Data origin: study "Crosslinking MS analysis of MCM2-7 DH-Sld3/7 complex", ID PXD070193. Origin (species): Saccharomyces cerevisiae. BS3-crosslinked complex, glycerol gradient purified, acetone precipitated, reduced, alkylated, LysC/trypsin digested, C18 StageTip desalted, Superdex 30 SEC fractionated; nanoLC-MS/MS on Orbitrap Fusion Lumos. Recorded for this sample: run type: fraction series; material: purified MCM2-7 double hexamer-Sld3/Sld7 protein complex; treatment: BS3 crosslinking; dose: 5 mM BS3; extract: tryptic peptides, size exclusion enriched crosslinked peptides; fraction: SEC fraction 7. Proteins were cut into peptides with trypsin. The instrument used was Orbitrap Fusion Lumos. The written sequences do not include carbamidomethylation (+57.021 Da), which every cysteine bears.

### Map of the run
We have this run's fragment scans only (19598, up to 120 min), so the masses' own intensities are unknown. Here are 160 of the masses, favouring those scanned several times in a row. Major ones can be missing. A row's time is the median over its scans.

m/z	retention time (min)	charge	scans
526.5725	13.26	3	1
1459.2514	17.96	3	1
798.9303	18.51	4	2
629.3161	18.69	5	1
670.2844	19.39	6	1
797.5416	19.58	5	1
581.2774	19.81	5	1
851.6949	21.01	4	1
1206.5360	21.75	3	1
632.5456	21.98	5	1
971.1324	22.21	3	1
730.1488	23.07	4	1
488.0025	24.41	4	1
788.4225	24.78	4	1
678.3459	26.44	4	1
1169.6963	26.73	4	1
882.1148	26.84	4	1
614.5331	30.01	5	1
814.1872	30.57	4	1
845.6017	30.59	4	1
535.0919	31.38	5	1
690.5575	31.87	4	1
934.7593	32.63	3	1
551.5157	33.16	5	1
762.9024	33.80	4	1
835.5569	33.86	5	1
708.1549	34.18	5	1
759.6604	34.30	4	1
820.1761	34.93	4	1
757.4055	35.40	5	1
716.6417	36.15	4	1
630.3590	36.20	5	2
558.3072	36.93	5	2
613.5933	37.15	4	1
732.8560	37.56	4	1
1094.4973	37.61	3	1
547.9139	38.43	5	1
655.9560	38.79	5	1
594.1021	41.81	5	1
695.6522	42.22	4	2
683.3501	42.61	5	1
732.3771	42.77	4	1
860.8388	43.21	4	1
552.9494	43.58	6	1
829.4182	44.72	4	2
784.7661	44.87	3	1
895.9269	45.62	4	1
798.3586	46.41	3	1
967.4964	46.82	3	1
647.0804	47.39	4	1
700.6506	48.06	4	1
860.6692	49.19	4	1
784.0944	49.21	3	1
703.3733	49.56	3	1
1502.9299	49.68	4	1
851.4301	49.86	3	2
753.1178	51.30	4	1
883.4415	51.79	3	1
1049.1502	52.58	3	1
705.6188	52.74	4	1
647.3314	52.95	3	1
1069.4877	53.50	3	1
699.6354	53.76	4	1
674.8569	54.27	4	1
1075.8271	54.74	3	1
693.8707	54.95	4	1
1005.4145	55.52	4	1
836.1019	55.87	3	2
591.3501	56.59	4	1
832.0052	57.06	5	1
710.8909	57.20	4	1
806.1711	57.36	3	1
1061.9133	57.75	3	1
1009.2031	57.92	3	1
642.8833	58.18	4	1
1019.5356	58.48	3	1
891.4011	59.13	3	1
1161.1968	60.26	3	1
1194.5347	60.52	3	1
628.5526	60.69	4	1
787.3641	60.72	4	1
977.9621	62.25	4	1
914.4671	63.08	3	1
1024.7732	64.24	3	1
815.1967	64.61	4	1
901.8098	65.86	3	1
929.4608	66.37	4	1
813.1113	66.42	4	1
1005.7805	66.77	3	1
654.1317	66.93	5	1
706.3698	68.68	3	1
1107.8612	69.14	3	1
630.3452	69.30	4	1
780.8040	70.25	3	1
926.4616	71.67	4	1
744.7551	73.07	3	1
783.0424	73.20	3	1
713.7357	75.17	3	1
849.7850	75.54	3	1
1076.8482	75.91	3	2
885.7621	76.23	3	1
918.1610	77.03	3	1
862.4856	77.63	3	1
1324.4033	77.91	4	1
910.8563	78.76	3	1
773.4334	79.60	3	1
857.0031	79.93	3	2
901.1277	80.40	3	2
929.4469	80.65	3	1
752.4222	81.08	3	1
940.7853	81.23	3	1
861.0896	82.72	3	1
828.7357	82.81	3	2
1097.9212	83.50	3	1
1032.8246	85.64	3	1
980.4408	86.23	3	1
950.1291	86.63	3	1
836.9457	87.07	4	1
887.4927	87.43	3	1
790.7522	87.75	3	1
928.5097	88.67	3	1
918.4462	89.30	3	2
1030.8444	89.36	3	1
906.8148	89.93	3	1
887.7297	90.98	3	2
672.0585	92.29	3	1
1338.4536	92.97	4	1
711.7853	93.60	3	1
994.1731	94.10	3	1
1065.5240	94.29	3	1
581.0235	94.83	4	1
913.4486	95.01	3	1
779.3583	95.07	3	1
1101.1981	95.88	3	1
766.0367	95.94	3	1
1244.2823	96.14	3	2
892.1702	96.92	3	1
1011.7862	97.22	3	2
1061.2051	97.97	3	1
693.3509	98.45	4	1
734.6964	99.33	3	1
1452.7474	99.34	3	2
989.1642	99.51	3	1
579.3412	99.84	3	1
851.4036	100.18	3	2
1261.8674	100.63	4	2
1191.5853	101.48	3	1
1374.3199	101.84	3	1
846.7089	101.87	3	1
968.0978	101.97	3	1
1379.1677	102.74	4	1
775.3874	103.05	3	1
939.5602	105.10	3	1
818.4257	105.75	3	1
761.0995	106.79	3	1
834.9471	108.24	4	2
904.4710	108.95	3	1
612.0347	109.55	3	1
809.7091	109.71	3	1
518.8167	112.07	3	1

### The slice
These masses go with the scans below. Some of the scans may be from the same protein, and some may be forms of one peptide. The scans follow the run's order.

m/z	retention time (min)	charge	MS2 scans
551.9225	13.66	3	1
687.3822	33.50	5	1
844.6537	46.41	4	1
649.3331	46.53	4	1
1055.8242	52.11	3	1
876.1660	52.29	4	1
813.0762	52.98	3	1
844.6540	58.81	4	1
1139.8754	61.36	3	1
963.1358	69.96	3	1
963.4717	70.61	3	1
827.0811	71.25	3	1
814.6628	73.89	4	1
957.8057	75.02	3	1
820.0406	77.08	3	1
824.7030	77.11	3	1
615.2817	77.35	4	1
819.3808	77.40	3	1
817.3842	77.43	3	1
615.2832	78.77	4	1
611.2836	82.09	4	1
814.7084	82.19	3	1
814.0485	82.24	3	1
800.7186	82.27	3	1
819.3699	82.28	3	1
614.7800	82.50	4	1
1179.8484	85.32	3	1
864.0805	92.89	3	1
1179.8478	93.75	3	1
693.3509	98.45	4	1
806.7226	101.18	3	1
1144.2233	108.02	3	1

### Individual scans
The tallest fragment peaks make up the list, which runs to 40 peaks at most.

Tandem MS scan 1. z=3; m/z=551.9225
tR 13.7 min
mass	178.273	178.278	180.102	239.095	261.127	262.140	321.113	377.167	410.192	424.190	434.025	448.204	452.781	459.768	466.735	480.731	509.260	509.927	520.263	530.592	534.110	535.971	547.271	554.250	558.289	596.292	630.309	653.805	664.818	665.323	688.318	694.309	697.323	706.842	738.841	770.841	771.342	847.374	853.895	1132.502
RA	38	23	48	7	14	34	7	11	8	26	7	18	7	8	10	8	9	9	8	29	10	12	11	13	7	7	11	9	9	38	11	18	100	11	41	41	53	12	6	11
What each peak is: 262.140 -> y2 +DK, 377.167 -> y3 +D, 448.204 -> y4 +A, 547.271 -> y5 +V, 694.309 -> y6 +M[Oxidation], 596.292 -> y10++, 653.805 -> y11++ +D, 697.323 -> y12++ +S, 770.841 -> y13++ +M[Oxidation], 261.127 -> b2 +IM[Oxidation], 847.374 -> b7, 424.190 -> b7++, 480.731 -> b8++ +L, 554.250 -> b9++ +M[Oxidation], 630.309 -> y6-CH4SO, 665.323 -> y12-CH4SO++, 688.318 -> y12-H2O++, 738.841 -> y13-CH4SO++, 530.592 -> precursor-CH4SO+++, 771.342 -> y13++ iso1
Call: IM[Oxidation]SDRNNLM[Oxidation]VADDK (prob. 0.99)
Protein: DNA replication licensing factor MCM3 (MCM3, P24279)

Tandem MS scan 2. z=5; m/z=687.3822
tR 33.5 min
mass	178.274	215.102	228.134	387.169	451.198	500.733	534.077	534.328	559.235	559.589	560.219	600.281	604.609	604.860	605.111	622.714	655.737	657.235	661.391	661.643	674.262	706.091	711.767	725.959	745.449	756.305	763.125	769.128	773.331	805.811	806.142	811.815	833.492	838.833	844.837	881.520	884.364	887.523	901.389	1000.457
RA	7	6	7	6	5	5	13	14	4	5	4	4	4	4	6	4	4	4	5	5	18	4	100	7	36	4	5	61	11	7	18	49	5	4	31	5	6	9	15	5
What each peak is: no assignments
Call: unknown

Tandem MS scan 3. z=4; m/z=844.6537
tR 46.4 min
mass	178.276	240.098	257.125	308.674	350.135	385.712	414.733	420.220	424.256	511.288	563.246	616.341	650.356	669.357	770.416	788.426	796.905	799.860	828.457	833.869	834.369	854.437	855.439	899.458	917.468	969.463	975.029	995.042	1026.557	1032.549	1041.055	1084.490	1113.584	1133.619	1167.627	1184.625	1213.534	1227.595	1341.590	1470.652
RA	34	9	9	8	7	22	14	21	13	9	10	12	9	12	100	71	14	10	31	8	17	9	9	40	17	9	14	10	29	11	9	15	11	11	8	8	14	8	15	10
What each peak is: 420.220 -> y4, 788.426 -> y8, 917.468 -> y9 +E, 796.905 -> y15++, 424.256 -> b4, 511.288 -> b5 +S, 669.357 -> b7 +SA, 854.437 -> b9 +GQ, 969.463 -> b10 +D, 1084.490 -> b11 +D, 1213.534 -> b12 +E, 1341.590 -> b13 +Q, 616.341 -> y6-H2O, 308.674 -> y6-H2O++, 770.416 -> y8-H2O, 385.712 -> y8-H2O++, 899.458 -> y9-H2O, 1227.595 -> y12-H2O, 257.125 -> internal QQ, 350.135 -> internal SFD, 855.439 -> b9 iso1
Call: LPNVSSAGQDDEQQQSVISFDNVEPGTISTGR (prob. 0.90)
Protein: DNA replication licensing factor MCM3 (MCM3, P24279)

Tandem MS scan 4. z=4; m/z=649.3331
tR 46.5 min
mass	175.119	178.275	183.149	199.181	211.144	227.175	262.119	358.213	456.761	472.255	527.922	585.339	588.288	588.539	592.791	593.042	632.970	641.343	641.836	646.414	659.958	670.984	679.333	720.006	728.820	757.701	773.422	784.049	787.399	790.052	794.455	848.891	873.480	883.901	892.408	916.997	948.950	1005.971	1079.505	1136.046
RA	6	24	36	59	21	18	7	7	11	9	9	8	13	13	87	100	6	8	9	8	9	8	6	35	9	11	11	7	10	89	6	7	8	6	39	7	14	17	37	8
What each peak is: 646.414 -> y6, 456.761 -> y8++ +EH, 679.333 -> y12++, 527.922 -> y14+++ +SH, 848.891 -> y15++ +D, 892.408 -> y16++ +S, 948.950 -> y17++ +I, 632.970 -> y17+++, 1005.971 -> y18++ +N, 670.984 -> y18+++, 1079.505 -> y19++ +F, 720.006 -> y19+++, 1136.046 -> y20++ +L, 757.701 -> y20+++, 790.052 -> y21+++ +P, 592.791 -> y21++++, 227.175 -> b2 +II, 883.901 -> y16-NH3++, 199.181 -> a2, 183.149 -> internal IP-CO, 211.144 -> internal IP, 262.119 -> internal FN, 358.213 -> internal PLF, 472.255 -> internal PLFN, 585.339 -> internal PLFNI, 593.042 -> y21++++ iso1
Call: IIPLFNISDSHNSEDEHTATLIK (prob. 0.99)
Protein: Serine/threonine-protein kinase MEC1 (MEC1, P38111)

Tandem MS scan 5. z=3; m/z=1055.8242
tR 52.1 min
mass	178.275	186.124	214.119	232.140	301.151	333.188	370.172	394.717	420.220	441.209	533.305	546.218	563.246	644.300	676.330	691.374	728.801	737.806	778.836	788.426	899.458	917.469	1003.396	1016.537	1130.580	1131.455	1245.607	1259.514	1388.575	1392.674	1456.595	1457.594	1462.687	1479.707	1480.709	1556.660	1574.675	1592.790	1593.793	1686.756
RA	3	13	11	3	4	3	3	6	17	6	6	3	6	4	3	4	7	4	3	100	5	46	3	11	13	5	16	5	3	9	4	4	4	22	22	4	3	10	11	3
Against scan 3, this peptide measures about 210.13 Da lighter. Recurring here: scan 3's y4, y8 and y9. Moved by the same mass: scan 3's b4 to 214.119 (b2 here), b5 to 301.151 (b3 here), b9 to 644.300 (b7 here), b12 to 1003.396 (b10 here), b13 to 1131.455 (b11 here).
What each peak is: 232.140 -> y2 +GR, 333.188 -> y3 +T, 420.220 -> y4 +S, 533.305 -> y5 +I, 691.374 -> y7 +GT, 788.426 -> y8 +P, 394.717 -> y8++, 917.469 -> y9 +E, 1016.537 -> y10 +V, 1130.580 -> y11 +N, 1245.607 -> y12 +D, 1392.674 -> y13 +F, 1479.707 -> y14 +S, 1592.790 -> y15 +I, 214.119 -> b2 +NV, 301.151 -> b3 +S, 644.300 -> b7, 1003.396 -> b10 +DDE, 1131.455 -> b11 +Q, 1259.514 -> b12 +Q, 1686.756 -> b16, 899.458 -> y9-H2O, 1462.687 -> y14-NH3, 370.172 -> b4-H2O, 441.209 -> b5-H2O, 1456.595 -> b14-H2O, 1556.660 -> b15-NH3, 186.124 -> a2, 1457.594 -> b14-H2O iso1, 1480.709 -> y14 iso1, 1593.793 -> y15 iso1
Call: NVSSAGQDDEQQQSVISFDNVEPGTISTGR (prob. 0.99)
Protein: DNA replication licensing factor MCM3 (MCM3, P24279)

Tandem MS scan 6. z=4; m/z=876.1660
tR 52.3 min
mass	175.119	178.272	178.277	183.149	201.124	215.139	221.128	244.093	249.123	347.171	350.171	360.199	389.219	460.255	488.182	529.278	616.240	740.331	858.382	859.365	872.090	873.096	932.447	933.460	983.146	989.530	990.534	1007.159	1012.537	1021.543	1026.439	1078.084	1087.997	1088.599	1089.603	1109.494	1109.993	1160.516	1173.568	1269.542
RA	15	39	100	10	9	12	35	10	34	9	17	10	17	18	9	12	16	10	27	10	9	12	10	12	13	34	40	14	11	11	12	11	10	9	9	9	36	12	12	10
What each peak is: no assignments
Call: no confident match

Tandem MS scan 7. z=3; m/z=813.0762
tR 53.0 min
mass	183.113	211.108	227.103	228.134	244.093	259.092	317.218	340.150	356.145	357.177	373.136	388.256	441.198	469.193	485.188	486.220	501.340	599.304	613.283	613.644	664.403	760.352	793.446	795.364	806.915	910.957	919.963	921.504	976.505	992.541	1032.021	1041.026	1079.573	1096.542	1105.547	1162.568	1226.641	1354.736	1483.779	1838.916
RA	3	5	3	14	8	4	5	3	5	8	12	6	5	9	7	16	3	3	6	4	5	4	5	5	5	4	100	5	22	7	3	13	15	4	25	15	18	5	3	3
What each peak is: 317.218 -> y3 +GLK, 388.256 -> y4 +A, 501.340 -> y5 +L, 664.403 -> y6 +Y, 793.446 -> y7 +E, 921.504 -> y8 +Q, 992.541 -> y9 +A, 1079.573 -> y10 +S, 1226.641 -> y11 +F, 1354.736 -> y12 +K, 1483.779 -> y13 +E, 806.915 -> y14++ +E, 1838.916 -> y16 +PE, 919.963 -> y16++, 976.505 -> y17++ +L, 1041.026 -> y18++ +E, 1105.547 -> y19++ +E, 1162.568 -> y20++ +N, 228.134 -> b2 +IN, 357.177 -> b3 +E, 486.220 -> b4 +E, 599.304 -> b5 +L, 910.957 -> y16-H2O++, 1032.021 -> y18-H2O++, 1096.542 -> y19-H2O++, 211.108 -> b2-NH3, 340.150 -> b3-NH3, 469.193 -> b4-NH3, 227.103 -> internal PE, 244.093 -> internal NE, 259.092 -> internal EE, 356.145 -> internal PEE, 373.136 -> internal NEE, 485.188 -> internal PEEE, 613.283 -> internal PEEEK, 760.352 -> internal PEEEKF
Call: INEELPEEEKFSAQEYLAGLK (prob. 0.99)
Protein: DNA replication licensing factor MCM3 (MCM3, P24279)

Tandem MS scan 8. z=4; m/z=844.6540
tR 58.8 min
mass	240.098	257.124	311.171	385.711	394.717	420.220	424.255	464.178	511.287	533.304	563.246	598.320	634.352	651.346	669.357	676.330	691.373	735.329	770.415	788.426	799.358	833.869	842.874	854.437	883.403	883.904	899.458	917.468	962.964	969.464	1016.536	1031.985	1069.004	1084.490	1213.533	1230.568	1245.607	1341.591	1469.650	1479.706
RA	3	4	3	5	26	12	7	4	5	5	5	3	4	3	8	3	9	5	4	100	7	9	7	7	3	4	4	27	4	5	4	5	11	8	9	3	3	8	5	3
Same precursor as scan 3, but 12 min later. Shared peaks include scan 3's b9, b10, b11, b12, b13, y4, y8 and y9.
What each peak is: 420.220 -> y4, 533.304 -> y5 +I, 634.352 -> y6 +T, 691.373 -> y7 +G, 788.426 -> y8 +P, 394.717 -> y8++, 917.468 -> y9 +E, 1016.536 -> y10 +V, 1245.607 -> y12 +DN, 1479.706 -> y14 +SF, 424.255 -> b4, 511.287 -> b5 +S, 598.320 -> b6 +S, 669.357 -> b7 +A, 854.437 -> b9 +GQ, 969.464 -> b10 +D, 1084.490 -> b11 +D, 1213.533 -> b12 +E, 1341.591 -> b13 +Q, 1469.650 -> b14 +Q, 770.415 -> y8-H2O, 385.711 -> y8-H2O++, 899.458 -> y9-H2O, 651.346 -> b7-H2O, 257.124 -> internal QQ, 311.171 -> internal PNV, 464.178 -> internal SFDN
Call: LPNVSSAGQDDEQQQSVISFDNVEPGTISTGR (prob. 0.99)
Protein: DNA replication licensing factor MCM3 (MCM3, P24279)

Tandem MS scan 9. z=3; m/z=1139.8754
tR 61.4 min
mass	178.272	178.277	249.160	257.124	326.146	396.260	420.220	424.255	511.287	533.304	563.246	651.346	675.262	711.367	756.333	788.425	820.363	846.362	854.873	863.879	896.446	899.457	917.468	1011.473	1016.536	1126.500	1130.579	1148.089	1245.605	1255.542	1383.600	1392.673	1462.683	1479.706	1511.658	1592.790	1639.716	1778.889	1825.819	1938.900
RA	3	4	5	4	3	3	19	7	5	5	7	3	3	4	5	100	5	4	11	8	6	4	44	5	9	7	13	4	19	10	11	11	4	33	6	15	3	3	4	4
What each peak is: no assignments
Call: unidentified

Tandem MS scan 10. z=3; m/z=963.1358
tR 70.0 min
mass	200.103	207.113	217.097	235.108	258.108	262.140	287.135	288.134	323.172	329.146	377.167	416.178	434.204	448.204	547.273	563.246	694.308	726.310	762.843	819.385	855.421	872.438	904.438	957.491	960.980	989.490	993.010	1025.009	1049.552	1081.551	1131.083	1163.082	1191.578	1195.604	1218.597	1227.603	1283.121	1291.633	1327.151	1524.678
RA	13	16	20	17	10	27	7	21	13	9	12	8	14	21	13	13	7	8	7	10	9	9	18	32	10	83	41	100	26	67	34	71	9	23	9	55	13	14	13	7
Relative to scan 1, the neutral mass is about 1233.64 Da heavier. Recurring here: scan 1's y2, y3, y4, y5 and y6.
What each peak is: 262.140 -> y2 +DK, 377.167 -> y3 +D, 448.204 -> y4 +A, 547.273 -> y5 +V, 694.308 -> y6 +M[Oxidation], 1191.578 -> y10, 1524.678 -> y13 +MSD, 762.843 -> y13++, 819.385 -> y14++ +I, 904.438 -> y15++ +K[Acetyl], 960.980 -> y16++ +L, 989.490 -> y17++ +G, 1025.009 -> y18++ +A, 1081.551 -> y19++ +L, 1163.082 -> y20++ +Y, 1227.603 -> y21++ +E, 1291.633 -> y22++ +Q, 1327.151 -> y23++ +A, 235.108 -> b2 +FS, 434.204 -> b4 +AQ, 563.246 -> b5 +E, 726.310 -> b6 +Y, 872.438 -> y15-CH4SO++, 957.491 -> y17-CH4SO++, 993.010 -> y18-CH4SO++, 1049.552 -> y19-CH4SO++, 1131.083 -> y20-CH4SO++, 1195.604 -> y21-CH4SO++, 1218.597 -> y21-H2O++, 1283.121 -> y22-NH3++, 217.097 -> b2-H2O, 288.134 -> b3-H2O, 207.113 -> a2, 200.103 -> internal AQ, 258.108 -> internal QE, 287.135 -> internal SAQ, 329.146 -> internal AQE, 416.178 -> internal SAQE
Call: FSAQEYLAGLK[Acetyl]IMSDRNNLM[Oxidation]VADDK (prob. 0.90)
Protein: DNA replication licensing factor MCM3 (MCM3, P24279)

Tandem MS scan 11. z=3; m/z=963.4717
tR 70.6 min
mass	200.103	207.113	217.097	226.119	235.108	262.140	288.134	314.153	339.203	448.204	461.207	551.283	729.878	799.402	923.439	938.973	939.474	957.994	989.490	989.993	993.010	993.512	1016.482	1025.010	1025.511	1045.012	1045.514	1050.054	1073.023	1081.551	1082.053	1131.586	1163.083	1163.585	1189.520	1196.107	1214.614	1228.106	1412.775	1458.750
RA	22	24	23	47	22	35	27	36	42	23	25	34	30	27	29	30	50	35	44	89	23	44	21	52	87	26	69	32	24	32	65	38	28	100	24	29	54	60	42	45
What each peak is: 262.140 -> y2 +DK, 448.204 -> y4 +AD, 989.490 -> y17++, 1025.010 -> y18++ +A, 1081.551 -> y19++ +L, 1163.083 -> y20++ +Y, 235.108 -> b2 +FS, 799.402 -> b14++, 993.010 -> y18-CH4SO++, 217.097 -> b2-H2O, 288.134 -> b3-H2O, 207.113 -> a2, 989.993 -> y17++ iso1, 993.512 -> y18-CH4SO++ iso1, 1025.511 -> y18++ iso1, 1082.053 -> y19++ iso1, 1163.585 -> y20++ iso1
Call: FSAQEYLAGLK[Acetyl]IM[Oxidation]SDRNNLMVADDK at M+1 (prob. 0.60); or FSAQEYLAGLK[Acetyl]IMSDRNNLM[Oxidation]VADDK at M+1 (prob. 0.25)
Protein: DNA replication licensing factor MCM3 (MCM3, P24279)

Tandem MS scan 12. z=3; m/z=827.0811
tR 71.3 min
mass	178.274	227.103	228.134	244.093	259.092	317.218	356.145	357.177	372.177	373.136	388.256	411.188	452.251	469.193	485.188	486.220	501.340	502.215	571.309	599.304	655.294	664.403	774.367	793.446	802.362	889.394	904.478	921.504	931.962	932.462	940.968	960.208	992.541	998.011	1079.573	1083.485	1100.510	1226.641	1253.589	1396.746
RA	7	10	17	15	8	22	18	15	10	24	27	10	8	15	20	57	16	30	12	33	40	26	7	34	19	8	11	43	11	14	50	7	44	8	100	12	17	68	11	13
Against scan 7, the neutral mass is about 42.01 Da heavier. Shared peaks include scan 7's y4, y5, y6, y7, y8, y9, y10 and y11. Shifted by that mass, divided by the ion's charge: that scan's y12 to 1396.746, y16++ to 940.968.
What each peak is: 317.218 -> y3 +GLK, 388.256 -> y4 +A, 501.340 -> y5 +L, 664.403 -> y6 +Y, 793.446 -> y7 +E, 921.504 -> y8 +Q, 992.541 -> y9 +A, 1079.573 -> y10 +S, 1226.641 -> y11 +F, 1396.746 -> y12 +K[Acetyl], 940.968 -> y16++, 228.134 -> b2 +IN, 357.177 -> b3 +E, 486.220 -> b4 +E, 599.304 -> b5 +L, 1083.485 -> b9, 1253.589 -> b10 +K[Acetyl], 904.478 -> y8-NH3, 452.251 -> y8-H2O++, 931.962 -> y16-H2O++, 932.462 -> y16-NH3++, 469.193 -> b4-NH3, 571.309 -> a5, 227.103 -> internal PE, 244.093 -> internal NE, 259.092 -> internal EE, 356.145 -> internal PEE, 372.177 -> internal EEL, 373.136 -> internal NEE, 485.188 -> internal PEEE, 655.294 -> internal PEEEK[Acetyl], 802.362 -> internal PEEEK[Acetyl]F
Call: INEELPEEEK[Acetyl]FSAQEYLAGLK (prob. 0.90)
Protein: DNA replication licensing factor MCM3 (MCM3, P24279)

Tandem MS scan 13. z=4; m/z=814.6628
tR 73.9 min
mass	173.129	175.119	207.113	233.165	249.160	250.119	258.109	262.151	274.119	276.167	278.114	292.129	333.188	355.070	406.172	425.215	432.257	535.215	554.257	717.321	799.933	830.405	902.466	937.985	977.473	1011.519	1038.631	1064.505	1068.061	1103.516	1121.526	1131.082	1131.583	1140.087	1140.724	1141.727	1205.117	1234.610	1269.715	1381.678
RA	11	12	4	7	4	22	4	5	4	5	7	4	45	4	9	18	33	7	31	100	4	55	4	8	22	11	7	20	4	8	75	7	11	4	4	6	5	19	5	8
What each peak is: no assignments
Call: not identified

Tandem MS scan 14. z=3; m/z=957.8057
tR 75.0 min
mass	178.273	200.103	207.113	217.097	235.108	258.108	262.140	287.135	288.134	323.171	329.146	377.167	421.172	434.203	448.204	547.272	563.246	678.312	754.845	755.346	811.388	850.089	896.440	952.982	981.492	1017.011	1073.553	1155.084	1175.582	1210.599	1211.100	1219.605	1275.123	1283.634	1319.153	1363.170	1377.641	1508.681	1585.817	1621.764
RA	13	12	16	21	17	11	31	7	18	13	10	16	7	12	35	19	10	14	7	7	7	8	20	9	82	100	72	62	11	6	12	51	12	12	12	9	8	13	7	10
Against scan 10, this peptide measures about 15.99 Da lighter. Recurring here: that scan's b2, b4, b5, y2, y3, y4 and y5. Shifted by that mass, divided by the ion's charge: scan 10's y6 to 678.312, y10 to 1175.582, y13 to 1508.681, y13++ to 754.845, y14++ to 811.388.
What each peak is: 262.140 -> y2 +DK, 377.167 -> y3 +D, 448.204 -> y4 +A, 547.272 -> y5 +V, 678.312 -> y6 +M, 1175.582 -> y10, 1377.641 -> y12 +SD, 1508.681 -> y13 +M, 754.845 -> y13++, 1621.764 -> y14 +I, 811.388 -> y14++, 896.440 -> y15++ +K[Acetyl], 952.982 -> y16++ +L, 981.492 -> y17++ +G, 1017.011 -> y18++ +A, 1073.553 -> y19++ +L, 1155.084 -> y20++ +Y, 1219.605 -> y21++ +E, 1283.634 -> y22++ +Q, 1319.153 -> y23++ +A, 235.108 -> b2 +FS, 434.203 -> b4 +AQ, 563.246 -> b5 +E, 1210.599 -> y21-H2O++, 1211.100 -> y21-NH3++, 1275.123 -> y22-NH3++, 217.097 -> b2-H2O, 288.134 -> b3-H2O, 207.113 -> a2, 200.103 -> internal AQ, 258.108 -> internal QE, 287.135 -> internal SAQ, 329.146 -> internal AQE, 421.172 -> internal QEY, 755.346 -> y13++ iso1
Call: FSAQEYLAGLK[Acetyl]IMSDRNNLMVADDK (prob. 0.90)
Protein: DNA replication licensing factor MCM3 (MCM3, P24279)

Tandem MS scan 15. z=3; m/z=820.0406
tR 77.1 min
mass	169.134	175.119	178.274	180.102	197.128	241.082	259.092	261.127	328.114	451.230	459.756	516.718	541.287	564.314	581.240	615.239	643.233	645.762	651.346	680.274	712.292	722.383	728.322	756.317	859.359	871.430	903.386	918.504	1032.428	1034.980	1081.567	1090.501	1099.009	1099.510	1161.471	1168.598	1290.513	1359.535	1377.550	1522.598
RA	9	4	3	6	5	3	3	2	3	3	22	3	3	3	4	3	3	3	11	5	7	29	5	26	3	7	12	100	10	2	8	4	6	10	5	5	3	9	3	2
What each peak is: 175.119 -> y1 +R, 451.230 -> y3 +FE, 564.314 -> y4 +L, 651.346 -> y5 +S, 722.383 -> y6 +A, 918.504 -> y8 +PV, 459.756 -> y8++, 1081.567 -> y9 +Y, 541.287 -> y9++, 1168.598 -> y10 +S, 261.127 -> b2 +LM[Oxidation], 643.233 -> b5 +QTE[Cation:Al], 756.317 -> b6 +I, 903.386 -> b7 +F, 1032.428 -> b8 +E, 1161.471 -> b9 +E, 1290.513 -> b10 +E, 1377.550 -> b11 +S, 1090.501 -> y18-H2O++, 197.128 -> b2-CH4SO, 1359.535 -> b11-H2O, 1522.598 -> b12-H2O, 615.239 -> a5, 728.322 -> a6, 241.082 -> internal EE-H2O, 259.092 -> internal EE
Call: LM[Oxidation]QTEIFEEESYPVASLFER, carrying an aluminium ion in place of three protons (+23.958 Da) at an undetermined site (prob. 0.90)
Protein: DNA replication licensing factor MCM3 (MCM3, P24279)

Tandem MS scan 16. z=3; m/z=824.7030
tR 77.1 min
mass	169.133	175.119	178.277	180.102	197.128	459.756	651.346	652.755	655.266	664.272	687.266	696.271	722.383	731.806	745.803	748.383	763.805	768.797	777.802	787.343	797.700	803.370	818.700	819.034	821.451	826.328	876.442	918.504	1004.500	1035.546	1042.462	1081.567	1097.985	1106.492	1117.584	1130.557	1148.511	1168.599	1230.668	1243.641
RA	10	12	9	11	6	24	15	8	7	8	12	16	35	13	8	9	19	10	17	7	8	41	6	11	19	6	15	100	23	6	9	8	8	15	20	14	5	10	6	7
What each peak is: 175.119 -> y1 +R, 651.346 -> y5, 722.383 -> y6 +A, 821.451 -> y7 +V, 918.504 -> y8 +P, 459.756 -> y8++, 1081.567 -> y9 +Y, 1168.599 -> y10 +S, 1042.462 -> y17++, 1106.492 -> y18++ +Q, 1097.985 -> y18-NH3++, 197.128 -> b2-CH4SO, 803.370 -> precursor-CH4SO+++, 818.700 -> precursor-H2O+++, 819.034 -> precursor-NH3+++
Call: LM[Oxidation]QTEIFEEESYPVASLFER and a calcium ion in place of two protons (+37.947 Da), position not fixed by the fragments (prob. 0.40)
Protein: DNA replication licensing factor MCM3 (MCM3, P24279), if the peptide is right

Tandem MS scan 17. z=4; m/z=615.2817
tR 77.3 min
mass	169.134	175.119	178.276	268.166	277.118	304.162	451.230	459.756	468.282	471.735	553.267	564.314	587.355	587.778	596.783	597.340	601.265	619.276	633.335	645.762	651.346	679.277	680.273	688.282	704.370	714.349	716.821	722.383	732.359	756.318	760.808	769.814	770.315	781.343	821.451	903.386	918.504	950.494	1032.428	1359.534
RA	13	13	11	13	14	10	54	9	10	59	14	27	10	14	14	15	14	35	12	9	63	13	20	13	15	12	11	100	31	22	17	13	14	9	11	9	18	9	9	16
What each peak is: no assignments
Call: no reliable match

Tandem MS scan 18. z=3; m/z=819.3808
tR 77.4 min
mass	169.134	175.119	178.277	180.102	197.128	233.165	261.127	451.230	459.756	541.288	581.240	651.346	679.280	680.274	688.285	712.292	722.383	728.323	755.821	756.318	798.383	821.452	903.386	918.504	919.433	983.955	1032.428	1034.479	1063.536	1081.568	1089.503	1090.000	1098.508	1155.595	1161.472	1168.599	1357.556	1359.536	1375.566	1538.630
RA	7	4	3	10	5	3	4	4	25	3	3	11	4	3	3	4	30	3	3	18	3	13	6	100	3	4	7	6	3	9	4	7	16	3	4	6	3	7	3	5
Against scan 15, this peptide measures about 1.98 Da lighter. Shared peaks include scan 15's y3, y5, y6, y8, y8++, y9, y9++ and y10. Shifted by that mass: scan 15's b11 to 1375.566.
What each peak is: 175.119 -> y1 +R, 451.230 -> y3 +FE, 651.346 -> y5 +SL, 722.383 -> y6 +A, 821.452 -> y7 +V, 918.504 -> y8 +P, 459.756 -> y8++, 1081.568 -> y9 +Y, 541.288 -> y9++, 1168.599 -> y10 +S, 919.433 -> y15++, 983.955 -> y16++ +E, 1034.479 -> y17++ +T, 1098.508 -> y18++ +Q, 261.127 -> b2 +LM[Oxidation], 1375.566 -> b11, 1538.630 -> b12 +Y, 1089.503 -> y18-H2O++, 1090.000 -> y18-NH3++, 197.128 -> b2-CH4SO, 1357.556 -> b11-H2O
Call: LM[Oxidation]QTEIFEEESYPVASLFER and a sodium ion in place of a proton (+21.982 Da), position not fixed by the fragments (prob. 0.90)
Protein: DNA replication licensing factor MCM3 (MCM3, P24279)

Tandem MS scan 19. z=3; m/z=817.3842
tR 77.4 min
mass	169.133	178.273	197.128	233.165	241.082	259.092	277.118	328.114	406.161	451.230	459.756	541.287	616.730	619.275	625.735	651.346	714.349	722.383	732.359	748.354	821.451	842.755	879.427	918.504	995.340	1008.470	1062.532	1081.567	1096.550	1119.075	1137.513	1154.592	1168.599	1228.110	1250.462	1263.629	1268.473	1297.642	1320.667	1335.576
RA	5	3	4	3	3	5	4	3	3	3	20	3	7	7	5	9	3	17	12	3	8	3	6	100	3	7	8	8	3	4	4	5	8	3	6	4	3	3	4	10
Relative to scan 18, this peptide measures about 5.99 Da lighter. The peaks in common include scan 18's y5, y6, y7, y8, y8++, y9, y9++ and y10.
What each peak is: 451.230 -> y3 +FER, 651.346 -> y5 +SL, 722.383 -> y6 +A, 821.451 -> y7 +V, 918.504 -> y8 +P, 459.756 -> y8++, 1081.567 -> y9 +Y, 541.287 -> y9++, 1168.599 -> y10 +S, 1297.642 -> y11 +E, 277.118 -> b2 +LM[Dioxidation], 748.354 -> b6, 169.133 -> internal PV-CO, 197.128 -> internal PV, 241.082 -> internal EE-H2O, 259.092 -> internal EE, 406.161 -> internal FEE
Call: LM[Dioxidation]QTEIFEEESYPVASLFER (prob. 0.85)
Protein: DNA replication licensing factor MCM3 (MCM3, P24279)

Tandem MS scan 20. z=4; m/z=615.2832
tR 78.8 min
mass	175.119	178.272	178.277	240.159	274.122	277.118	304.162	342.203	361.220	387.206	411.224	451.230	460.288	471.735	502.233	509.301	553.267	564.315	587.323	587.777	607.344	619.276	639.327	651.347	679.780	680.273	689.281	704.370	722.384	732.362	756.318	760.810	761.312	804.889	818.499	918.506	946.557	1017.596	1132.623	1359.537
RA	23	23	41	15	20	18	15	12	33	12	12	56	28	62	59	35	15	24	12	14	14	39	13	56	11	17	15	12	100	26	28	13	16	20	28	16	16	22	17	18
Same neutral mass as scan 15, at another charge, but 2 min later. A modification may sit on another residue here, which would move the fragments between the two sites. The peaks in common include scan 15's y1, y3, y4, y5, y6 and y8.
What each peak is: 175.119 -> y1 +R, 304.162 -> y2 +E, 451.230 -> y3 +F, 564.315 -> y4 +L, 651.347 -> y5 +S, 722.384 -> y6 +A, 918.506 -> y8 +PV, 619.276 -> b5, 732.362 -> b6 +I, 704.370 -> y6-H2O, 1359.537 -> b11-H2O
Call: LM[Oxidation]QTEIFEEESYPVASLFER + an aluminium ion in place of three protons (+23.958 Da) (site open) (prob. 0.90)
Protein: DNA replication licensing factor MCM3 (MCM3, P24279)

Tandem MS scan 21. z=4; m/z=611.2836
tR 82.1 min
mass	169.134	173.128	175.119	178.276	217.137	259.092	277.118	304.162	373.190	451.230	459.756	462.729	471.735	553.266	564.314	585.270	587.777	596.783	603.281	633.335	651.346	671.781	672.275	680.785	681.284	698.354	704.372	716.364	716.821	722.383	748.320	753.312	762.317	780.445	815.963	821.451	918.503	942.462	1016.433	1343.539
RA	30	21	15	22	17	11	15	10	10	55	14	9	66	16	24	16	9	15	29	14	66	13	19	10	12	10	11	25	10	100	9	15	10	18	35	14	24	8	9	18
What each peak is: no assignments
Call: no confident match

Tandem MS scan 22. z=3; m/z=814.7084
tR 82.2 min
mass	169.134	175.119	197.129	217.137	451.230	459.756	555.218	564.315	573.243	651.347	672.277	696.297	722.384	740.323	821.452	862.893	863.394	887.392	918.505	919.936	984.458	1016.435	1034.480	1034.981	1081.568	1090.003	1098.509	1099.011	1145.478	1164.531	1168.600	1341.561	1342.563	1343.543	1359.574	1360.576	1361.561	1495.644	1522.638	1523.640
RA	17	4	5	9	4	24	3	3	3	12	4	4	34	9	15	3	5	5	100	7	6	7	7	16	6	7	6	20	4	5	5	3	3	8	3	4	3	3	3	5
Compared with scan 15, the neutral mass is about 16.00 Da lighter. Recurring here: scan 15's y3, y4, y5, y6, y8, y8++, y9 and y10. Shifted by that mass: that scan's b6 to 740.323, b7 to 887.392, b8 to 1016.435, b9 to 1145.478, b11 to 1361.561.
What each peak is: 175.119 -> y1 +R, 451.230 -> y3 +FE, 564.315 -> y4 +L, 651.347 -> y5 +S, 722.384 -> y6 +A, 821.452 -> y7 +V, 918.505 -> y8 +P, 459.756 -> y8++, 1081.568 -> y9 +Y, 1168.600 -> y10 +S, 740.323 -> b6, 887.392 -> b7 +F, 1016.435 -> b8 +E, 1145.478 -> b9 +E, 1361.561 -> b11 +ES, 1343.543 -> b11-H2O, 217.137 -> a2, 169.134 -> internal PV-CO, 197.129 -> internal PV
Call: LMQTEIFEEESYPVASLFER, carrying an aluminium ion in place of three protons (+23.958 Da) at an undetermined site (prob. 0.90)
Protein: DNA replication licensing factor MCM3 (MCM3, P24279)

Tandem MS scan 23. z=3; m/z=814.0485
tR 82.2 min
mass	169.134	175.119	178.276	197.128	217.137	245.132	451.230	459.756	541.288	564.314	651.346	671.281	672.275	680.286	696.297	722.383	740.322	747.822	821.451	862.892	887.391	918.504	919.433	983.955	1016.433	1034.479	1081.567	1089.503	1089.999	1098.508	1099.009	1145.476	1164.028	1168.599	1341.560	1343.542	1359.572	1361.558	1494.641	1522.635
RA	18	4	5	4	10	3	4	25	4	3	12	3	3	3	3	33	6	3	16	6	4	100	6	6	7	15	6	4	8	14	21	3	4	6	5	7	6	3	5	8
Relative to scan 18, this peptide measures about 16.00 Da lighter. Recurring here: that scan's y8++, y9, y9++, y10, y15++, y16++, y17++ and y18++. Moved by the same mass: scan 18's b2 to 245.132, b11 to 1359.572, b12 to 1522.635.
What each peak is: 175.119 -> y1 +R, 451.230 -> y3 +FE, 564.314 -> y4 +L, 651.346 -> y5 +S, 722.383 -> y6 +A, 821.451 -> y7 +V, 918.504 -> y8 +P, 459.756 -> y8++, 1081.567 -> y9 +Y, 541.288 -> y9++, 1168.599 -> y10 +S, 862.892 -> y14++, 919.433 -> y15++ +I, 983.955 -> y16++ +E, 1034.479 -> y17++ +T, 1098.508 -> y18++ +Q, 1164.028 -> y19++ +M, 245.132 -> b2 +LM, 1359.572 -> b11, 1522.635 -> b12 +Y, 1089.503 -> y18-H2O++, 1089.999 -> y18-NH3++, 1341.560 -> b11-H2O, 217.137 -> a2, 1494.641 -> a12, 169.134 -> internal PV-CO, 197.128 -> internal PV, 1099.009 -> y18++ iso1
Call: LMQTEIFEEESYPVASLFER plus a sodium ion in place of a proton (+21.982 Da), site not determined (prob. 0.90)
Protein: DNA replication licensing factor MCM3 (MCM3, P24279)

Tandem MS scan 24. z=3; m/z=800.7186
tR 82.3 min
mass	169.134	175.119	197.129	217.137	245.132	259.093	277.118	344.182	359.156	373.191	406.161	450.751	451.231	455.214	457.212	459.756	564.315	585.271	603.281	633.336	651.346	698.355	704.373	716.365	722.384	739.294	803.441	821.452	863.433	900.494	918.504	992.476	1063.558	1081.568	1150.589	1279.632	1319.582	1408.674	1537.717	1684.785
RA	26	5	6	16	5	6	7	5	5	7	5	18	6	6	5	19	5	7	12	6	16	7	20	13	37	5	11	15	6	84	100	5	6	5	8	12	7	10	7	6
Relative to scan 23, the neutral mass is about 39.99 Da lighter. The peaks in common include that scan's y3, y4, y5, y6, y7, y8, y8++ and y9. Moved by the same mass: that scan's b11 to 1319.582.
What each peak is: 175.119 -> y1 +R, 451.231 -> y3 +FE, 564.315 -> y4 +L, 651.346 -> y5 +S, 722.384 -> y6 +A, 821.452 -> y7 +V, 918.504 -> y8 +P, 459.756 -> y8++, 1081.568 -> y9 +Y, 1150.589 -> y10 +S[Dehydrated], 1279.632 -> y11 +E, 1408.674 -> y12 +E, 1537.717 -> y13 +E, 1684.785 -> y14 +F, 245.132 -> b2 +LM, 373.191 -> b3 +Q, 603.281 -> b5 +TE, 716.365 -> b6 +I, 863.433 -> b7 +F, 992.476 -> b8 +E, 1319.582 -> b11 +EES[Dehydrated], 633.336 -> y5-H2O, 704.373 -> y6-H2O, 803.441 -> y7-H2O, 900.494 -> y8-H2O, 450.751 -> y8-H2O++, 1063.558 -> y9-H2O, 457.212 -> b4-NH3, 585.271 -> b5-H2O, 698.355 -> b6-H2O, 217.137 -> a2, 169.134 -> internal PV-CO, 197.129 -> internal PV, 259.093 -> internal EE, 277.118 -> internal FE, 344.182 -> internal TEI, 359.156 -> internal QTE, 406.161 -> internal FEE
Call: LMQTEIFEEES[Dehydrated]YPVASLFER (prob. 0.80); or LMQTEIFEEE[Dehydrated]SYPVASLFER (prob. 0.05)
Protein: DNA replication licensing factor MCM3 (MCM3, P24279)

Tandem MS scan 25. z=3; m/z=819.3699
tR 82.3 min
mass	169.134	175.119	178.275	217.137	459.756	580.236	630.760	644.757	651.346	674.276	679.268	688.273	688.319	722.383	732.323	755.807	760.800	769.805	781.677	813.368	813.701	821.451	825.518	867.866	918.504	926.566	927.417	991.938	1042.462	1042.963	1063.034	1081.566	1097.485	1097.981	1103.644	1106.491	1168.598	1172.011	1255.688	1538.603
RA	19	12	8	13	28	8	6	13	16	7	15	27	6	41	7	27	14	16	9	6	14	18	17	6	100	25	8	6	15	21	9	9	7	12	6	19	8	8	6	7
Relative to scan 19, the neutral mass is about 5.96 Da heavier. Shared peaks include that scan's y5, y6, y7, y8, y8++, y9 and y10.
What each peak is: 175.119 -> y1 +R, 651.346 -> y5, 722.383 -> y6 +A, 821.451 -> y7 +V, 918.504 -> y8 +P, 459.756 -> y8++, 1081.566 -> y9 +Y, 1168.598 -> y10 +S, 927.417 -> y15++, 991.938 -> y16++ +E, 1042.462 -> y17++ +T, 1106.491 -> y18++ +Q, 1172.011 -> y19++ +M, 781.677 -> y19+++, 1538.603 -> b12, 1097.485 -> y18-H2O++, 1097.981 -> y18-NH3++, 217.137 -> a2, 813.368 -> precursor-H2O+++, 813.701 -> precursor-NH3+++, 1042.963 -> y17++ iso1
Call: LMQTEIFEEESYPVASLFER with a calcium ion in place of two protons (+37.947 Da) (unlocalised) (prob. 0.90)
Protein: DNA replication licensing factor MCM3 (MCM3, P24279)

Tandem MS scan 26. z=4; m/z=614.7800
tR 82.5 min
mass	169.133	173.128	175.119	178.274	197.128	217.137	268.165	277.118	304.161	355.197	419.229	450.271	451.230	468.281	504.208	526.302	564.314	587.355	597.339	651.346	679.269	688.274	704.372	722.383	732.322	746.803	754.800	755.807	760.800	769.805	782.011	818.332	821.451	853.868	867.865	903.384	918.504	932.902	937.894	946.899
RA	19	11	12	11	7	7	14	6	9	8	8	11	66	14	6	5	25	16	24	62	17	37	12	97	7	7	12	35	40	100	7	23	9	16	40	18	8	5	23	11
What each peak is: 175.119 -> y1 +R, 304.161 -> y2 +E, 451.230 -> y3 +F, 564.314 -> y4 +L, 651.346 -> y5 +S, 722.383 -> y6 +A, 821.451 -> y7 +V, 918.504 -> y8 +P, 704.372 -> y6-H2O, 217.137 -> a2, 268.165 -> internal PVA, 355.197 -> internal PVAS, 419.229 -> internal ASLF, 468.281 -> internal PVASL
Call: LMQTEIFEEESYPVASLFER, carrying a calcium ion in place of two protons (+37.947 Da) at an undetermined site (prob. 0.40)
Protein: DNA replication licensing factor MCM3 (MCM3, P24279), if the peptide is right

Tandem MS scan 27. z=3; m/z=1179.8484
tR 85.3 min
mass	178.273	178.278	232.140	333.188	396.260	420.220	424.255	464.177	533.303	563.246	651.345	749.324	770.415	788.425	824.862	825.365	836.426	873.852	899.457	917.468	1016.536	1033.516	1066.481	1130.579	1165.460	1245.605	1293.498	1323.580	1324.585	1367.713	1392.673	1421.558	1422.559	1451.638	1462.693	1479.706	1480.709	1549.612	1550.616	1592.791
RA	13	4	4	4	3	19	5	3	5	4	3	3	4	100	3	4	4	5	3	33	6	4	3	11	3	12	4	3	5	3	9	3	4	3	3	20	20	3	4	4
What each peak is: 232.140 -> y2 +GR, 333.188 -> y3 +T, 420.220 -> y4 +S, 533.303 -> y5 +I, 788.425 -> y8 +PGT, 917.468 -> y9 +E, 1016.536 -> y10 +V, 1130.579 -> y11 +N, 1245.605 -> y12 +D, 1392.673 -> y13 +F, 1479.706 -> y14 +S, 1592.791 -> y15 +I, 424.255 -> b4, 749.324 -> b7 +S[Phospho]SA, 1293.498 -> b12, 1421.558 -> b13 +Q, 1549.612 -> b14 +Q, 770.415 -> y8-H2O, 899.457 -> y9-H2O, 651.345 -> b7-H3PO4, 836.426 -> b9-H3PO4, 1066.481 -> b11-H3PO4, 1323.580 -> b13-H3PO4, 1451.638 -> b14-H3PO4, 396.260 -> a4, 464.177 -> internal SFDN, 1324.585 -> b13-H3PO4 iso1, 1422.559 -> b13 iso1, 1480.709 -> y14 iso1, 1550.616 -> b14 iso1
Call: LPNVS[Phospho]SAGQDDEQQQS[Phospho]VISFDNVEPGTISTGR at M+2 (prob. 0.55); or LPNVSS[Phospho]AGQDDEQQQS[Phospho]VISFDNVEPGTISTGR at M+2 (prob. 0.45)
Protein: DNA replication licensing factor MCM3 (MCM3, P24279)

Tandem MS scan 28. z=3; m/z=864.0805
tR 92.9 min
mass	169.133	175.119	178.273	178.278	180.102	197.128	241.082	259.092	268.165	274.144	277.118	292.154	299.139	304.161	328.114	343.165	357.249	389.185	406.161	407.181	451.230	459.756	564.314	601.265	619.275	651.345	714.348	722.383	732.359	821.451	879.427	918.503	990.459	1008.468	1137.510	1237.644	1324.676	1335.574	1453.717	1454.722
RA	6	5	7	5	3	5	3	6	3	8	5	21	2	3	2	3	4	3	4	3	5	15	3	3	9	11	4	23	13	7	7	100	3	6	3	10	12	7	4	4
Relative to scan 20, the neutral mass is about 132.12 Da heavier. Shared peaks include that scan's y1, y2, y3, y4, y5, y6 and y8.
What each peak is: 175.119 -> y1 +R, 304.161 -> y2 +E, 451.230 -> y3 +F, 564.314 -> y4 +L, 651.345 -> y5 +S, 722.383 -> y6 +A, 821.451 -> y7 +V, 918.503 -> y8 +P, 459.756 -> y8++, 274.144 -> y4-NH3++, 169.133 -> internal PV-CO, 197.128 -> internal PV, 241.082 -> internal EE-H2O, 259.092 -> internal EE, 268.165 -> internal PVA, 277.118 -> internal FE, 389.185 -> internal LM[Oxidation]Q, 406.161 -> internal FEE
Call: RLM[Oxidation]QTEIFEEESYPVASLFER (prob. 0.90)
Protein: DNA replication licensing factor MCM3 (MCM3, P24279)

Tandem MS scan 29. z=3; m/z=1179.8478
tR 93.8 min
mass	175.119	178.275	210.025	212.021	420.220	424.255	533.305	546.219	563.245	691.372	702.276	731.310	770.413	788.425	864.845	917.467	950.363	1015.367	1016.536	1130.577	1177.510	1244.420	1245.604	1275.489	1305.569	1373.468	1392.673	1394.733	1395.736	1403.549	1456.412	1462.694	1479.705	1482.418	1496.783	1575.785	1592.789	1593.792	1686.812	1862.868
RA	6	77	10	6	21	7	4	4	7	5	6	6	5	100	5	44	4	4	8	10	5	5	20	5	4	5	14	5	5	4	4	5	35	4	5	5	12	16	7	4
What each peak is: 175.119 -> y1 +R, 420.220 -> y4 +STG, 533.305 -> y5 +I, 691.372 -> y7 +GT, 788.425 -> y8 +P, 917.467 -> y9 +E, 1016.536 -> y10 +V, 1130.577 -> y11 +N, 1245.604 -> y12 +D, 1392.673 -> y13 +F, 1479.705 -> y14 +S, 1592.789 -> y15 +I, 424.255 -> b4, 1244.420 -> b11, 1373.468 -> b12 +E, 770.413 -> y8-H2O, 731.310 -> b7-H3PO4, 1275.489 -> b12-H3PO4, 1403.549 -> b13-H3PO4, 1593.792 -> y15 iso1
Call: LPNVS[Phospho]S[Phospho]AGQDDEQQQSVISFDNVEPGTISTGR at M+2 (prob. 0.98)
Protein: DNA replication licensing factor MCM3 (MCM3, P24279)

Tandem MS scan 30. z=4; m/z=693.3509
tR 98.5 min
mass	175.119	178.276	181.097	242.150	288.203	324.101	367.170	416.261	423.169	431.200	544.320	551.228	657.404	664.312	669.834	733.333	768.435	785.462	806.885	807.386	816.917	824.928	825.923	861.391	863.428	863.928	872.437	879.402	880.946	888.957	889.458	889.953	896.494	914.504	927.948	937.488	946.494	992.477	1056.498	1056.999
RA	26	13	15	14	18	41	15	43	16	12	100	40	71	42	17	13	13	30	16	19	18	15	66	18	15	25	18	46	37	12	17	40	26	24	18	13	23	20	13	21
What each peak is: 175.119 -> y1 +R, 288.203 -> y2 +I, 416.261 -> y3 +Q, 544.320 -> y4 +Q, 657.404 -> y5 +L, 785.462 -> y6 +Q, 914.504 -> y7 +E, 669.834 -> y11++, 825.923 -> y14++ +AQI, 889.953 -> y15++ +Q, 946.494 -> y16++ +I, 324.101 -> b2 +YC, 423.169 -> b3 +V, 551.228 -> b4 +Q, 664.312 -> b5 +L, 879.402 -> b7 +SQ, 768.435 -> y6-NH3, 896.494 -> y7-H2O, 816.917 -> y14-H2O++, 880.946 -> y15-H2O++, 937.488 -> y16-H2O++, 733.333 -> b6-H2O, 861.391 -> b7-H2O, 242.150 -> internal QL
Call: YCVQLSQIQAQISALEEQLQQIR and an aluminium ion in place of three protons (+23.958 Da), position not fixed by the fragments (prob. 0.90)

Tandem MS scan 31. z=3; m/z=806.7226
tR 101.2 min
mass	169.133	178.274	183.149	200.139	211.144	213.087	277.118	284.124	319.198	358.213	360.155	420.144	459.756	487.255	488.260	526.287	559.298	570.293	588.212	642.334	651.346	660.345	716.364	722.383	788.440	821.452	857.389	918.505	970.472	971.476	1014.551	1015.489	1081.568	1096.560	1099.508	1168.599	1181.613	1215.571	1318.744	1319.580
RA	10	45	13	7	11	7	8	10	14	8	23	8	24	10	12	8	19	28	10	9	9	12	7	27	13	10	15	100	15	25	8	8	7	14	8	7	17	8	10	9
Against scan 23, this peptide measures about 21.98 Da lighter. The peaks in common include that scan's y5, y6, y7, y8, y8++, y9 and y10.
What each peak is: 651.346 -> y5, 722.383 -> y6 +A, 821.452 -> y7 +V, 918.505 -> y8 +P, 459.756 -> y8++, 1081.568 -> y9 +Y, 1168.599 -> y10 +S, 716.364 -> b6, 1319.580 -> b11-H2O
Call: LMQTEIFEEESYPVASLFER (prob. 0.90)
Protein: DNA replication licensing factor MCM3 (MCM3, P24279)

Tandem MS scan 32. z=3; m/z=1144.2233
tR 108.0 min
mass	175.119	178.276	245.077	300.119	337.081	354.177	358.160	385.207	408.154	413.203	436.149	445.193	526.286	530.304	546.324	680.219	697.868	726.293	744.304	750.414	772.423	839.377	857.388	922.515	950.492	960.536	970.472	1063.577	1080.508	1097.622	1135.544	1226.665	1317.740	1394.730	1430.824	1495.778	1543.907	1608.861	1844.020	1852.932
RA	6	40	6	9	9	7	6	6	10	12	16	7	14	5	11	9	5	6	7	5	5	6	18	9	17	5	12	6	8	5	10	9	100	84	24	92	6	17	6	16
What each peak is: 1097.622 -> y9, 1226.665 -> y10 +E
Call: VADEDANLNDLPETGFFENIETEFLLFTVK (prob. 0.60)
Protein: Cohesin subunit SCC3 (IRR1, P40541), if the peptide is right

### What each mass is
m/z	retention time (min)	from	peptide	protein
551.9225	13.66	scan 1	IM[Oxidation]SDRNNLM[Oxidation]VADDK	MCM3
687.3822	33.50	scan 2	unknown	-
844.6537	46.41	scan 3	LPNVSSAGQDDEQQQSVISFDNVEPGTISTGR	MCM3
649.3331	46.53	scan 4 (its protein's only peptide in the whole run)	IIPLFNISDSHNSEDEHTATLIK	MEC1 (rests on one peptide)
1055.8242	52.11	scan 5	NVSSAGQDDEQQQSVISFDNVEPGTISTGR	MCM3
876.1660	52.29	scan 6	unknown	-
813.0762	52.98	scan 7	INEELPEEEKFSAQEYLAGLK	MCM3
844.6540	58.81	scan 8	LPNVSSAGQDDEQQQSVISFDNVEPGTISTGR	MCM3
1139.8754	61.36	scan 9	unknown	-
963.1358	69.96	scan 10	FSAQEYLAGLK[Acetyl]IMSDRNNLM[Oxidation]VADDK	MCM3
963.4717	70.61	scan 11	FSAQEYLAGLK[Acetyl]IM[Oxidation]SDRNNLMVADDK at M+1 (site uncertain)	MCM3
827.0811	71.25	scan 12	INEELPEEEK[Acetyl]FSAQEYLAGLK	MCM3
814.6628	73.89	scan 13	unknown	-
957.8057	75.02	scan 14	FSAQEYLAGLK[Acetyl]IMSDRNNLMVADDK	MCM3
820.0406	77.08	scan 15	LM[Oxidation]QTEIFEEESYPVASLFER and an aluminium ion in place of three protons (+23.958 Da), position not fixed by the fragments	MCM3
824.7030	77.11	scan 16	LM[Oxidation]QTEIFEEESYPVASLFER plus a calcium ion in place of two protons (+37.947 Da), site not determined (only a guess)	MCM3, if the peptide is right
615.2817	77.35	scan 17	unknown	-
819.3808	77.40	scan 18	LM[Oxidation]QTEIFEEESYPVASLFER + a sodium ion in place of a proton (+21.982 Da) (site open)	MCM3
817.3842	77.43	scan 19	LM[Dioxidation]QTEIFEEESYPVASLFER	MCM3
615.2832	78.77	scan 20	LM[Oxidation]QTEIFEEESYPVASLFER plus an aluminium ion in place of three protons (+23.958 Da), site not determined	MCM3
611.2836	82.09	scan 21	unknown	-
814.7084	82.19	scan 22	LMQTEIFEEESYPVASLFER, carrying an aluminium ion in place of three protons (+23.958 Da) at an undetermined site	MCM3
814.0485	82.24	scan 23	LMQTEIFEEESYPVASLFER, carrying a sodium ion in place of a proton (+21.982 Da) at an undetermined site	MCM3
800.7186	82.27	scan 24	LMQTEIFEEES[Dehydrated]YPVASLFER (site uncertain)	MCM3
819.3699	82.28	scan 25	LMQTEIFEEESYPVASLFER with a calcium ion in place of two protons (+37.947 Da) (unlocalised)	MCM3
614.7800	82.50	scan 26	LMQTEIFEEESYPVASLFER and a calcium ion in place of two protons (+37.947 Da), position not fixed by the fragments (only a guess)	MCM3, if the peptide is right
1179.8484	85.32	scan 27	LPNVS[Phospho]SAGQDDEQQQS[Phospho]VISFDNVEPGTISTGR at M+2 (site uncertain)	MCM3
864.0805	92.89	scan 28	RLM[Oxidation]QTEIFEEESYPVASLFER	MCM3
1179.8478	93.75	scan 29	LPNVS[Phospho]S[Phospho]AGQDDEQQQSVISFDNVEPGTISTGR at M+2	MCM3
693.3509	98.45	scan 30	YCVQLSQIQAQISALEEQLQQIR and an aluminium ion in place of three protons (+23.958 Da), position not fixed by the fragments	-
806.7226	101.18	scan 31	LMQTEIFEEESYPVASLFER	MCM3
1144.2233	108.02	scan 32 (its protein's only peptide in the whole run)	VADEDANLNDLPETGFFENIETEFLLFTVK (uncertain)	IRR1, if the peptide is right (rests on one peptide)

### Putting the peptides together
- Scans 1, 3, 5, 7, 8, 10, 11, 12, 14, 15, 18, 19, 20, 22, 23, 24, 25, 27, 28, 29 and 31: 7 peptides of DNA replication licensing factor MCM3 (MCM3, P24279). These scans cover residues 871-902 and 912-967 of its 971 residues. Scans 16 and 26 may belong here too.